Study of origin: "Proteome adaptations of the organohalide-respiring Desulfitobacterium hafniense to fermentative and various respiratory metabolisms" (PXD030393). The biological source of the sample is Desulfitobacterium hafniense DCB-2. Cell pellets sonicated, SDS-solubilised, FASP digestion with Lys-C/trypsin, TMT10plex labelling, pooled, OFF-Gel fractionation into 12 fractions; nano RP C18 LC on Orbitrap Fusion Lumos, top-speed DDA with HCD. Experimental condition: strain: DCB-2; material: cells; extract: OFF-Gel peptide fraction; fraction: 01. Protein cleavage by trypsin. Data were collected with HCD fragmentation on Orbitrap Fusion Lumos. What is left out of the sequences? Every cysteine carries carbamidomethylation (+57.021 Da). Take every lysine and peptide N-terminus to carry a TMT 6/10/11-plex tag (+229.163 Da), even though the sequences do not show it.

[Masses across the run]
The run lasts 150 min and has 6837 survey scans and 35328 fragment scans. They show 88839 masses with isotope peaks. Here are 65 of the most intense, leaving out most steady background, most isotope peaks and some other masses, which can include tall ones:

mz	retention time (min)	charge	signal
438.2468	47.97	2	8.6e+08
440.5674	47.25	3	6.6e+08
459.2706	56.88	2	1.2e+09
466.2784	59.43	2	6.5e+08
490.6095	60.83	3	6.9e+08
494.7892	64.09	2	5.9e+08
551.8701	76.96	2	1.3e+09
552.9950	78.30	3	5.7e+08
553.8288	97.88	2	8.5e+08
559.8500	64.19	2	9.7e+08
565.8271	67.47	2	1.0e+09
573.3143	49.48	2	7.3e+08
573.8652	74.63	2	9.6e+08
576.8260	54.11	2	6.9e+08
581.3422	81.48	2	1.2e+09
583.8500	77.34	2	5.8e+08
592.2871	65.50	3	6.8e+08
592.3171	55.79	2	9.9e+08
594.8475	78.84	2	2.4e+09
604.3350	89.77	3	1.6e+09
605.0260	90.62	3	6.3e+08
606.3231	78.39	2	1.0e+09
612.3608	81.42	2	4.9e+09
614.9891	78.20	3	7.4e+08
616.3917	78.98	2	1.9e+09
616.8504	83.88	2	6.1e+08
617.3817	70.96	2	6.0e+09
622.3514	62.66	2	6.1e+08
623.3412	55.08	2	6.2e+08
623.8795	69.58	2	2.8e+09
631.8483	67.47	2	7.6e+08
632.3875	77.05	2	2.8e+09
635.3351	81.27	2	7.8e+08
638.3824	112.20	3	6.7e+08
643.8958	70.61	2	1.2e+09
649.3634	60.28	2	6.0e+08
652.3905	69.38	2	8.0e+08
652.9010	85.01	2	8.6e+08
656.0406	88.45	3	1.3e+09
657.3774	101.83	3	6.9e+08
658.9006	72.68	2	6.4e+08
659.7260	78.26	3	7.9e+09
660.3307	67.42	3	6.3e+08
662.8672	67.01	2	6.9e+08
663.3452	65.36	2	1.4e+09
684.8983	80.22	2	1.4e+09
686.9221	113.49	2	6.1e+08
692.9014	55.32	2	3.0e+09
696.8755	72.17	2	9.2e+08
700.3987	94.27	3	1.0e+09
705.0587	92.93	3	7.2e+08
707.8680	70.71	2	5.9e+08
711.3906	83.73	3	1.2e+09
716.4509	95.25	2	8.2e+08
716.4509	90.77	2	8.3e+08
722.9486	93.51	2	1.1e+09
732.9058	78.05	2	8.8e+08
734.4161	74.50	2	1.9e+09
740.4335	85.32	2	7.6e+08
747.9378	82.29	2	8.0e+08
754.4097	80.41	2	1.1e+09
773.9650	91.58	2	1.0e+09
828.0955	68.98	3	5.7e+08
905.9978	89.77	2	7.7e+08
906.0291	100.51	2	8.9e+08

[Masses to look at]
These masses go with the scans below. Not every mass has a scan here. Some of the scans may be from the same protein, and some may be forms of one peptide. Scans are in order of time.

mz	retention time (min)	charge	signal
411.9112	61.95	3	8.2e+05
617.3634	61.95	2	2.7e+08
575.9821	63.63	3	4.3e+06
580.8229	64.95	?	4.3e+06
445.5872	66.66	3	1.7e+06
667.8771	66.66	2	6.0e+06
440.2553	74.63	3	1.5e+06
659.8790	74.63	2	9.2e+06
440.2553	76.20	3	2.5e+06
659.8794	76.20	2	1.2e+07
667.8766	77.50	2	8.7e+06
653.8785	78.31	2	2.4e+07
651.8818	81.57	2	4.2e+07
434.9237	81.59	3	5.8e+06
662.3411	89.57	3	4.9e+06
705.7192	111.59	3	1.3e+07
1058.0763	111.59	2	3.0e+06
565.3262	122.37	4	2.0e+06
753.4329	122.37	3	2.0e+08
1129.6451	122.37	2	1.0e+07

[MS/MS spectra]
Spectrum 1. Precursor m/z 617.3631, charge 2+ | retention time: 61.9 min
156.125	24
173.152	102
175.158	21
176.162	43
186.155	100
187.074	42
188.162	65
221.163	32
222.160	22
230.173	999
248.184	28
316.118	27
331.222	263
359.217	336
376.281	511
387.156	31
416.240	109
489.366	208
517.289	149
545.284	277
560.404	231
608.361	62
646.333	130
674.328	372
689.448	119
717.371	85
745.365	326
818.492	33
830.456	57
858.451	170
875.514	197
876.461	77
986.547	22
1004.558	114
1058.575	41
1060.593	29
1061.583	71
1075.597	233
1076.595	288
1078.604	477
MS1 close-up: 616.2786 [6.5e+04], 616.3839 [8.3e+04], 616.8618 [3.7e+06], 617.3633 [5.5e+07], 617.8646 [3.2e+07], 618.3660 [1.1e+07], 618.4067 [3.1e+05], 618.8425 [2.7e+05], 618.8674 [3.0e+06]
Proposed peptides:
1. EGEEALK 0.99
Protein: nitrite reductase (cytochrome; ammonia-forming) (Dhaf_4234, B8FUH1)
Peak assignments:
- 376.28: y1 +K
- 489.37: y2 +L
- 560.40: y3 +A
- 689.45: y4 +E
- 818.49: y5 +E
- 875.51: y6 +G
- 359.22: b1 +E
- 416.24: b2 +G
- 545.28: b3 +E
- 674.33: b4 +E
- 745.37: b5 +A
- 858.45: b6 +L
- 331.22: a1
- 517.29: a3
- 646.33: a4
- 717.37: a5
- 830.46: a6
- 608.36: p-H2O++
- 187.07: GE internal
- 316.12: GEE internal
- 387.16: GEEA internal
- 230.17: cleaved tag

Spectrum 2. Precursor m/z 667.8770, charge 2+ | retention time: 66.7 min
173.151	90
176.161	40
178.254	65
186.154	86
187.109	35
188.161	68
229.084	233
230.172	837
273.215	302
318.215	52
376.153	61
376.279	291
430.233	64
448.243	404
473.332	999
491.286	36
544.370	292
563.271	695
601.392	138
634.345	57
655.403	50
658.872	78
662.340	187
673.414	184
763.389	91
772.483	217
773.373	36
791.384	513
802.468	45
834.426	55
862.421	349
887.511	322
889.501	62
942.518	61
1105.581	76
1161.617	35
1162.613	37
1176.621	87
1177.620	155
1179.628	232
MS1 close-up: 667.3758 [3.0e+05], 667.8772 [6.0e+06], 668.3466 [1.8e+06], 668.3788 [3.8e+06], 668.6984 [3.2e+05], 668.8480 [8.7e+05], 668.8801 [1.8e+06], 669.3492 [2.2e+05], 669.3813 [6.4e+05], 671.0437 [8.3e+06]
Proposed peptides:
1. W[+31.9898]DVEAPK 0.90
Protein: nitrite reductase (cytochrome; ammonia-forming) (Dhaf_4234, B8FUH1)
Peak assignments:
- 376.28: y1 +K
- 473.33: y2 +P
- 544.37: y3 +A
- 673.41: y4 +E
- 772.48: y5 +V
- 887.51: y6 +D
- 448.24: b1 +W[+31.9898]
- 563.27: b2 +D
- 662.34: b3 +V
- 791.38: b4 +E
- 862.42: b5 +A
- 655.40: y4-H2O
- 773.37: b4-H2O
- 634.35: a3
- 763.39: a4
- 834.43: a5
- 658.87: p-H2O++
- 230.17: cleaved tag

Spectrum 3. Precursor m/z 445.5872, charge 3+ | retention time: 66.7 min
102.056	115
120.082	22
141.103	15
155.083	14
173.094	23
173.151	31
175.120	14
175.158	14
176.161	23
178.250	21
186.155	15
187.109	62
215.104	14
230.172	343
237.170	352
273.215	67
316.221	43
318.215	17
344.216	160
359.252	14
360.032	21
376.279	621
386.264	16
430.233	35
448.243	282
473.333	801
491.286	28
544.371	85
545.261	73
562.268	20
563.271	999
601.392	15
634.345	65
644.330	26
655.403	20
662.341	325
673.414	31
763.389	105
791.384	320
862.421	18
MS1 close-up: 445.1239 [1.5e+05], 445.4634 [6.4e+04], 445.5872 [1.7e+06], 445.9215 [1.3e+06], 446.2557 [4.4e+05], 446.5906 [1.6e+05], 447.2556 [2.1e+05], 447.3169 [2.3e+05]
Same neutral mass as scan 2, in a different charge state and at about the same time. Recurring here: that scan's b2, b3, b4, b5, y1, y2, y3 and y4.
Proposed peptides:
1. W[+31.9898]DVEAPK 0.90
Protein: nitrite reductase (cytochrome; ammonia-forming) (Dhaf_4234, B8FUH1)
Peak assignments:
- 376.28: y1 +K
- 473.33: y2 +P
- 237.17: y2++
- 544.37: y3 +A
- 673.41: y4 +E
- 448.24: b1 +W[+31.9898]
- 563.27: b2 +D
- 662.34: b3 +V
- 791.38: b4 +E
- 862.42: b5 +A
- 359.25: y1-NH3
- 655.40: y4-H2O
- 545.26: b2-H2O
- 644.33: b3-H2O
- 634.35: a3
- 763.39: a4
- 187.11: DV-CO internal
- 215.10: DV internal
- 102.06: imm(E)
- 230.17: cleaved tag

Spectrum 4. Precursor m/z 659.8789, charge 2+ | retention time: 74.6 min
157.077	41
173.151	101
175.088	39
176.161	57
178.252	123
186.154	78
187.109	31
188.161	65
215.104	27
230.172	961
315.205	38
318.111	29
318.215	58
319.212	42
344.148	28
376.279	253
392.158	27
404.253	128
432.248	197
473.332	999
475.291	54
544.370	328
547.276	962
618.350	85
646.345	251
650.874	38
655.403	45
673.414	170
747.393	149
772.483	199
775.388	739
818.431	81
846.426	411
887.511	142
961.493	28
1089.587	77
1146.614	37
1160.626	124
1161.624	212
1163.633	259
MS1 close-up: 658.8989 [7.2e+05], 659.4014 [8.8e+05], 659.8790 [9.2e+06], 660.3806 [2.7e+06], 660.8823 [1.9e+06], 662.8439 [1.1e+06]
Compared with scan 2, this peptide measures about 16.00 Da lighter. The peaks in common include that scan's y1, y2, y3, y4, y5 and y6. Shifted by that mass: that scan's b1 to 432.25, b2 to 547.28, b3 to 646.35, b4 to 775.39, b5 to 846.43.
Proposed peptides:
1. W[+15.9949]DVEAPK 0.90
Protein: nitrite reductase (cytochrome; ammonia-forming) (Dhaf_4234, B8FUH1)
Peak assignments:
- 376.28: y1 +K
- 473.33: y2 +P
- 544.37: y3 +A
- 673.41: y4 +E
- 772.48: y5 +V
- 887.51: y6 +D
- 432.25: b1 +W[+15.9949]
- 547.28: b2 +D
- 646.35: b3 +V
- 775.39: b4 +E
- 846.43: b5 +A
- 655.40: y4-H2O
- 404.25: a1
- 618.35: a3
- 747.39: a4
- 818.43: a5
- 650.87: p-H2O++
- 187.11: DV-CO internal
- 215.10: DV internal
- 344.15: DVE internal
- 230.17: cleaved tag

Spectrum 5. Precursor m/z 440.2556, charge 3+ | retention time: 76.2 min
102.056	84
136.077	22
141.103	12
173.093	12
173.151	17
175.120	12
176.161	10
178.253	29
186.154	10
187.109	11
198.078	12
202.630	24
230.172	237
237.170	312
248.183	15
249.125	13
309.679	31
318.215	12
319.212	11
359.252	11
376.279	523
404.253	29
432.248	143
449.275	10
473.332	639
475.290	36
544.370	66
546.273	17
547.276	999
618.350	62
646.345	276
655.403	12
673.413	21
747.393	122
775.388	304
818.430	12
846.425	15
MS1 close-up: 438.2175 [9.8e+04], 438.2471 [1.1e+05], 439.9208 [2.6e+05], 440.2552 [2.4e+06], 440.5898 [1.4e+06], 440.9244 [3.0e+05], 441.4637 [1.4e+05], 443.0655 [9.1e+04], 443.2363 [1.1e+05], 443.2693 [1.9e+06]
The same neutral mass as scan 4, at another charge, but 2 min later. Shared peaks include that scan's b2, b3, b4, b5, y1, y2, y3 and y4.
Proposed peptides:
1. W[+15.9949]DVEAPK 0.90
Protein: nitrite reductase (cytochrome; ammonia-forming) (Dhaf_4234, B8FUH1)
Peak assignments:
- 376.28: y1 +K
- 473.33: y2 +P
- 237.17: y2++
- 544.37: y3 +A
- 673.41: y4 +E
- 432.25: b1 +W[+15.9949]
- 547.28: b2 +D
- 646.35: b3 +V
- 775.39: b4 +E
- 846.43: b5 +A
- 359.25: y1-NH3
- 655.40: y4-H2O
- 404.25: a1
- 618.35: a3
- 747.39: a4
- 818.43: a5
- 102.06: imm(E)
- 230.17: cleaved tag

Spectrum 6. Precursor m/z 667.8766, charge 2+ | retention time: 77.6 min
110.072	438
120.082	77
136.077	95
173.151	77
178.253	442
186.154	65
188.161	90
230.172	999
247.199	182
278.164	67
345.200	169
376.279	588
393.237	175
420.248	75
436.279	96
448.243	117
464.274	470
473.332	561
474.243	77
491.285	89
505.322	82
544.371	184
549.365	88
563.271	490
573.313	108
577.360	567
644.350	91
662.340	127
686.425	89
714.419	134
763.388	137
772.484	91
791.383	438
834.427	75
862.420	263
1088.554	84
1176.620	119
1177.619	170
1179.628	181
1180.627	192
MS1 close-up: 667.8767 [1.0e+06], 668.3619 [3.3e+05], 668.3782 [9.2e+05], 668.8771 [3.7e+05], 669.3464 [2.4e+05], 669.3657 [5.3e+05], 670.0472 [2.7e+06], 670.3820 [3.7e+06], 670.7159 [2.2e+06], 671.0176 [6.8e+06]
Same precursor as scan 2, but 11 min later. The peaks in common include scan 2's b2, b3, b4, b5, y1, y2, y3 and y5.
Proposed peptides:
1. W[+31.9898]DVEAPK 0.90
Protein: nitrite reductase (cytochrome; ammonia-forming) (Dhaf_4234, B8FUH1)
Peak assignments:
- 376.28: y1 +K
- 473.33: y2 +P
- 544.37: y3 +A
- 772.48: y5 +VE
- 448.24: b1 +W[+31.9898]
- 563.27: b2 +D
- 662.34: b3 +V
- 791.38: b4 +E
- 862.42: b5 +A
- 420.25: a1
- 763.39: a4
- 834.43: a5
- 230.17: cleaved tag

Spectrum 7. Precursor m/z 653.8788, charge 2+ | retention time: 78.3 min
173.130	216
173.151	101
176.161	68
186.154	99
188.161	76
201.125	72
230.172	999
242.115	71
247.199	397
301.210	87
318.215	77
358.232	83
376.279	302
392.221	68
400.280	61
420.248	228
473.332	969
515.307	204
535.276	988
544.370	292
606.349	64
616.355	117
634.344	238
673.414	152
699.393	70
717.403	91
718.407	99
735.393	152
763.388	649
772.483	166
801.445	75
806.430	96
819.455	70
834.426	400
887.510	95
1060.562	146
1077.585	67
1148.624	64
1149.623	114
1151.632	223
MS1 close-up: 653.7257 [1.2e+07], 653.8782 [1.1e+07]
Against scan 4, the neutral mass is about 12.00 Da lighter. Shared peaks include that scan's y1, y2, y3, y4, y5 and y6. Moved by the same mass: that scan's b1 to 420.25, b2 to 535.28, b3 to 634.34, b4 to 763.39, b5 to 834.43.
Proposed peptides:
1. W[+3.9949]DVEAPK 0.90
Protein: nitrite reductase (cytochrome; ammonia-forming) (Dhaf_4234, B8FUH1)
Peak assignments:
- 376.28: y1 +K
- 473.33: y2 +P
- 544.37: y3 +A
- 673.41: y4 +E
- 772.48: y5 +V
- 887.51: y6 +D
- 420.25: b1 +W[+3.9949]
- 535.28: b2 +D
- 634.34: b3 +V
- 763.39: b4 +E
- 834.43: b5 +A
- 606.35: a3
- 735.39: a4
- 806.43: a5
- 230.17: cleaved tag

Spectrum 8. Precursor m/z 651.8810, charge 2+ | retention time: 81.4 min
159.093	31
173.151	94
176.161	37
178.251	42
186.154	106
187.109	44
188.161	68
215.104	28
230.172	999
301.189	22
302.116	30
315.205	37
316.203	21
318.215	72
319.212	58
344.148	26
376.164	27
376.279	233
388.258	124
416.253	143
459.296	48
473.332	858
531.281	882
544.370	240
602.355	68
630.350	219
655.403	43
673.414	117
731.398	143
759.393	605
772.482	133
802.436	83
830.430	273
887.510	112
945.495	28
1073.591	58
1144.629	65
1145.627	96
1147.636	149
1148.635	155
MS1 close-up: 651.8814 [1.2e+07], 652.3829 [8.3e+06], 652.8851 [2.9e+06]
Compared with scan 7, this peptide measures about 4.00 Da lighter. The peaks in common include scan 7's y1, y2, y3, y4, y5 and y6. Shifted by that mass: that scan's b1 to 416.25, b2 to 531.28, b3 to 630.35, b4 to 759.39, b5 to 830.43.
Proposed peptides:
1. WDVEAPK 0.99
Protein: nitrite reductase (cytochrome; ammonia-forming) (Dhaf_4234, B8FUH1)
Peak assignments:
- 376.28: y1 +K
- 473.33: y2 +P
- 544.37: y3 +A
- 673.41: y4 +E
- 772.48: y5 +V
- 887.51: y6 +D
- 416.25: b1 +W
- 531.28: b2 +D
- 630.35: b3 +V
- 759.39: b4 +E
- 830.43: b5 +A
- 655.40: y4-H2O
- 388.26: a1
- 602.36: a3
- 731.40: a4
- 802.44: a5
- 187.11: DV-CO internal
- 215.10: DV internal
- 344.15: DVE internal
- 159.09: imm(W)
- 230.17: cleaved tag

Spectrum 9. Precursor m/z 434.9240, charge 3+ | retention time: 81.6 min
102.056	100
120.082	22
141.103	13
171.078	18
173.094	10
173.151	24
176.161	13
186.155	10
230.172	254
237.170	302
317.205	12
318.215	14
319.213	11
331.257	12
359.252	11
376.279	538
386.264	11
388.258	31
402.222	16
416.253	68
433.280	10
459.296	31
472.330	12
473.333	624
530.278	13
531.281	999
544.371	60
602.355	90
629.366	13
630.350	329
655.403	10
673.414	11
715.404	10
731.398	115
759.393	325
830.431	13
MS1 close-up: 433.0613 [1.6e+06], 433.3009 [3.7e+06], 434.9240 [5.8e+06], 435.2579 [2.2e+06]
Same neutral mass as scan 8, in a different charge state and at about the same time. Recurring here: that scan's b2, b3, b4, b5, y1, y2, y3 and y4.
Proposed peptides:
1. WDVEAPK 0.99
Protein: nitrite reductase (cytochrome; ammonia-forming) (Dhaf_4234, B8FUH1)
Peak assignments:
- 376.28: y1 +K
- 473.33: y2 +P
- 237.17: y2++
- 544.37: y3 +A
- 673.41: y4 +E
- 416.25: b1 +W
- 531.28: b2 +D
- 630.35: b3 +V
- 759.39: b4 +E
- 830.43: b5 +A
- 359.25: y1-NH3
- 655.40: y4-H2O
- 388.26: a1
- 602.36: a3
- 731.40: a4
- 102.06: imm(E)
- 230.17: cleaved tag

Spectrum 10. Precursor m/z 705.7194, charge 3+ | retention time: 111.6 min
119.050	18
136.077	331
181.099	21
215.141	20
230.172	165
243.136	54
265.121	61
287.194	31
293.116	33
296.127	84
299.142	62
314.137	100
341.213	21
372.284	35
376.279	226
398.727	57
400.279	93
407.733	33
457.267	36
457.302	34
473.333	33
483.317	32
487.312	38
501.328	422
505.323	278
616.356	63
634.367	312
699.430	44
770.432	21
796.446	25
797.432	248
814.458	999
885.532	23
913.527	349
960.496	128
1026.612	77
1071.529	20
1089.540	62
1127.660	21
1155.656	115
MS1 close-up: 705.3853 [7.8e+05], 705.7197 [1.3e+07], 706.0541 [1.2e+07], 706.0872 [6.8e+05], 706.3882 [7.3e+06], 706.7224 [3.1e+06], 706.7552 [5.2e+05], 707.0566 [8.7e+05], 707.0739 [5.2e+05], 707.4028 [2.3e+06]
Proposed peptides:
1. GLTPTDVLEYYEEK 0.99
Protein: nitrite reductase (cytochrome; ammonia-forming) (Dhaf_4234, B8FUH1)
Peak assignments:
- 376.28: y1 +K
- 505.32: y2 +E
- 634.37: y3 +E
- 797.43: y4 +Y
- 960.50: y5 +Y
- 1089.54: y6 +E
- 287.19: b1 +G
- 400.28: b2 +L
- 501.33: b3 +T
- 699.43: b5 +PT
- 814.46: b6 +D
- 913.53: b7 +V
- 1026.61: b8 +L
- 1155.66: b9 +E
- 487.31: y2-H2O
- 616.36: y3-H2O
- 1071.53: y6-H2O
- 483.32: b3-H2O
- 796.45: b6-H2O
- 372.28: a2
- 473.33: a3
- 885.53: a7
- 1127.66: a9
- 215.14: LT internal
- 243.14: LE internal
- 265.12: EY-CO internal
- 293.12: EY internal
- 296.13: PTD-H2O internal
- 314.14: PTD internal
- 136.08: imm(Y)
- 230.17: cleaved tag

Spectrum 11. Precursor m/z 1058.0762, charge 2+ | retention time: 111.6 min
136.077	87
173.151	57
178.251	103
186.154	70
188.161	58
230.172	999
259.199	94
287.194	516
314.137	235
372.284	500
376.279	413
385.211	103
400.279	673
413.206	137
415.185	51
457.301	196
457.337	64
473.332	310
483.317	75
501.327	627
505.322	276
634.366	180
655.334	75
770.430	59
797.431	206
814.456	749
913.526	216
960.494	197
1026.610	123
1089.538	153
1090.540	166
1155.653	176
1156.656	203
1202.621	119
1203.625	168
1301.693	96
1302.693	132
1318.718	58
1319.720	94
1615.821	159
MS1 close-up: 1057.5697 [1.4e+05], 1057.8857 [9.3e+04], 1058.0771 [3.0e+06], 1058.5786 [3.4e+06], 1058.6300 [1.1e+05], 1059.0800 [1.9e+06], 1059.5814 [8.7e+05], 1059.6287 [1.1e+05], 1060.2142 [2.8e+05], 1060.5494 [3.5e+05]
Same neutral mass as scan 10, at another charge and at about the same time. Shared peaks include that scan's b8, b9, y1, y2, y3, y4, y5 and y6.
Proposed peptides:
1. GLTPTDVLEYYEEK 0.99
Protein: nitrite reductase (cytochrome; ammonia-forming) (Dhaf_4234, B8FUH1)
Peak assignments:
- 376.28: y1 +K
- 505.32: y2 +E
- 634.37: y3 +E
- 797.43: y4 +Y
- 960.49: y5 +Y
- 1089.54: y6 +E
- 1202.62: y7 +L
- 1301.69: y8 +V
- 287.19: b1 +G
- 400.28: b2 +L
- 501.33: b3 +T
- 814.46: b6 +PTD
- 913.53: b7 +V
- 1026.61: b8 +L
- 1155.65: b9 +E
- 1318.72: b10 +Y
- 483.32: b3-H2O
- 259.20: a1
- 372.28: a2
- 473.33: a3
- 314.14: PTD internal
- 413.21: PTDV internal
- 415.19: TPTD internal
- 655.33: PTDVLE internal
- 136.08: imm(Y)
- 230.17: cleaved tag
- 1090.54: y6 isotope
- 1156.66: b9 isotope
- 1203.63: y7 isotope
- 1302.69: y8 isotope
- 1319.72: b10 isotope

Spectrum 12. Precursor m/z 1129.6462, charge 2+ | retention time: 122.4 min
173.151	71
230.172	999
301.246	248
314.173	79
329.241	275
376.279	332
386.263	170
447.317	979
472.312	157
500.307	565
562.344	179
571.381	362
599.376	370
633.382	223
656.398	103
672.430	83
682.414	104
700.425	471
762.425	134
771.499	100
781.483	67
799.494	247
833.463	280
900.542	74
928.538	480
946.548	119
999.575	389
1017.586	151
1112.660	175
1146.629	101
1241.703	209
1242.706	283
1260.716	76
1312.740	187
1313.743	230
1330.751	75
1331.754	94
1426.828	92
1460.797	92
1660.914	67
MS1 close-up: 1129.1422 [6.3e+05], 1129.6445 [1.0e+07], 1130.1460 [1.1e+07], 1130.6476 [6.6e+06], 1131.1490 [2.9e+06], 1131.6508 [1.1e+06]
Proposed peptides:
1. VGNVTVEALEAIAEADAK 0.99
Protein: nitrite reductase (cytochrome; ammonia-forming) (Dhaf_4234, B8FUH1)
Peak assignments:
- 376.28: y1 +K
- 447.32: y2 +A
- 562.34: y3 +D
- 633.38: y4 +A
- 762.43: y5 +E
- 833.46: y6 +A
- 946.55: y7 +I
- 1017.59: y8 +A
- 1146.63: y9 +E
- 1330.75: y11 +AL
- 329.24: b1 +V
- 386.26: b2 +G
- 500.31: b3 +N
- 599.38: b4 +V
- 700.43: b5 +T
- 799.49: b6 +V
- 928.54: b7 +E
- 999.58: b8 +A
- 1112.66: b9 +L
- 1241.70: b10 +E
- 1312.74: b11 +A
- 682.41: b5-H2O
- 781.48: b6-H2O
- 301.25: a1
- 472.31: a3
- 571.38: a4
- 672.43: a5
- 771.50: a6
- 900.54: a7
- 314.17: EAL internal
- 230.17: cleaved tag
- 1242.71: b10 isotope
- 1313.74: b11 isotope
- 1331.75: y11 isotope

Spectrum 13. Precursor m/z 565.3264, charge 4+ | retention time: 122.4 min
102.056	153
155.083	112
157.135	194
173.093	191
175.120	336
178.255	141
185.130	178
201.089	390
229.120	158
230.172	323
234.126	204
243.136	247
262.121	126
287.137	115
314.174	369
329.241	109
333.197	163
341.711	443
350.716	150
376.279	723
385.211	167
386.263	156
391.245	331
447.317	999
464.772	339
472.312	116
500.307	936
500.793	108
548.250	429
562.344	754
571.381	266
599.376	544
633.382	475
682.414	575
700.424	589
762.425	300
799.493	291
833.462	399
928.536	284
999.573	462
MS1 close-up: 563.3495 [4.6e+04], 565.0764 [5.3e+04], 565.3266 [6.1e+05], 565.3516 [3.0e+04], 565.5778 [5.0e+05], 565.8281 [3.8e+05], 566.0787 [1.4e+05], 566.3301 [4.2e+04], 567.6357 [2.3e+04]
Same neutral mass as scan 12, in a different charge state and at about the same time. Recurring here: that scan's b7, b8, y1, y2, y3, y4, y5 and y6.
Proposed peptides:
1. VGNVTVEALEAIAEADAK 0.99
Protein: nitrite reductase (cytochrome; ammonia-forming) (Dhaf_4234, B8FUH1)
Peak assignments:
- 376.28: y1 +K
- 447.32: y2 +A
- 562.34: y3 +D
- 633.38: y4 +A
- 762.43: y5 +E
- 833.46: y6 +A
- 329.24: b1 +V
- 386.26: b2 +G
- 500.31: b3 +N
- 599.38: b4 +V
- 700.42: b5 +T
- 799.49: b6 +V
- 928.54: b7 +E
- 999.57: b8 +A
- 464.77: y7-H2O++
- 682.41: b5-H2O
- 472.31: a3
- 571.38: a4
- 157.14: AL-CO internal
- 173.09: EA-CO internal
- 185.13: AL internal
- 201.09: EA internal
- 229.12: VE internal
- 243.14: LE internal
- 314.17: EAL internal
- 385.21: ALEA internal
- 102.06: imm(E)
- 230.17: cleaved tag

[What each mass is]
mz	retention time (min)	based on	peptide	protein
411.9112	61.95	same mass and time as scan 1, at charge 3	EGEEALK	nitrite reductase (cytochrome; ammonia-forming) (B8FUH1)
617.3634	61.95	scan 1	EGEEALK	nitrite reductase (cytochrome; ammonia-forming) (B8FUH1)
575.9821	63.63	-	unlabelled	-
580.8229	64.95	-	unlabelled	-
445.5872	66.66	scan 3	W[+31.9898]DVEAPK	nitrite reductase (cytochrome; ammonia-forming) (B8FUH1)
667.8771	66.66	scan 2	W[+31.9898]DVEAPK	nitrite reductase (cytochrome; ammonia-forming) (B8FUH1)
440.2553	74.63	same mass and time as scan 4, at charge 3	W[+15.9949]DVEAPK	nitrite reductase (cytochrome; ammonia-forming) (B8FUH1)
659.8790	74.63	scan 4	W[+15.9949]DVEAPK	nitrite reductase (cytochrome; ammonia-forming) (B8FUH1)
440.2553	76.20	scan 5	W[+15.9949]DVEAPK	nitrite reductase (cytochrome; ammonia-forming) (B8FUH1)
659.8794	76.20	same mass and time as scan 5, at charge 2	W[+15.9949]DVEAPK	nitrite reductase (cytochrome; ammonia-forming) (B8FUH1)
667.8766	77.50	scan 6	W[+31.9898]DVEAPK	nitrite reductase (cytochrome; ammonia-forming) (B8FUH1)
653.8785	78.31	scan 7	W[+3.9949]DVEAPK	nitrite reductase (cytochrome; ammonia-forming) (B8FUH1)
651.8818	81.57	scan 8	WDVEAPK	nitrite reductase (cytochrome; ammonia-forming) (B8FUH1)
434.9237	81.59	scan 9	WDVEAPK	nitrite reductase (cytochrome; ammonia-forming) (B8FUH1)
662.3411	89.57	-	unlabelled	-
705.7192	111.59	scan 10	GLTPTDVLEYYEEK	nitrite reductase (cytochrome; ammonia-forming) (B8FUH1)
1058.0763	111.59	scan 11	GLTPTDVLEYYEEK	nitrite reductase (cytochrome; ammonia-forming) (B8FUH1)
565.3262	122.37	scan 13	VGNVTVEALEAIAEADAK	nitrite reductase (cytochrome; ammonia-forming) (B8FUH1)
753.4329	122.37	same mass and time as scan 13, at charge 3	VGNVTVEALEAIAEADAK	nitrite reductase (cytochrome; ammonia-forming) (B8FUH1)
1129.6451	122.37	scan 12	VGNVTVEALEAIAEADAK	nitrite reductase (cytochrome; ammonia-forming) (B8FUH1)

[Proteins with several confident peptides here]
- Scans 1, 2, 3, 4, 5, 6, 7, 8, 9, 10, 11, 12 and 13: 4 peptides of nitrite reductase (cytochrome; ammonia-forming) (Dhaf_4234, B8FUH1). These scans cover residues 215-228, 302-308, 325-342 and 410-416 of its 434 residues.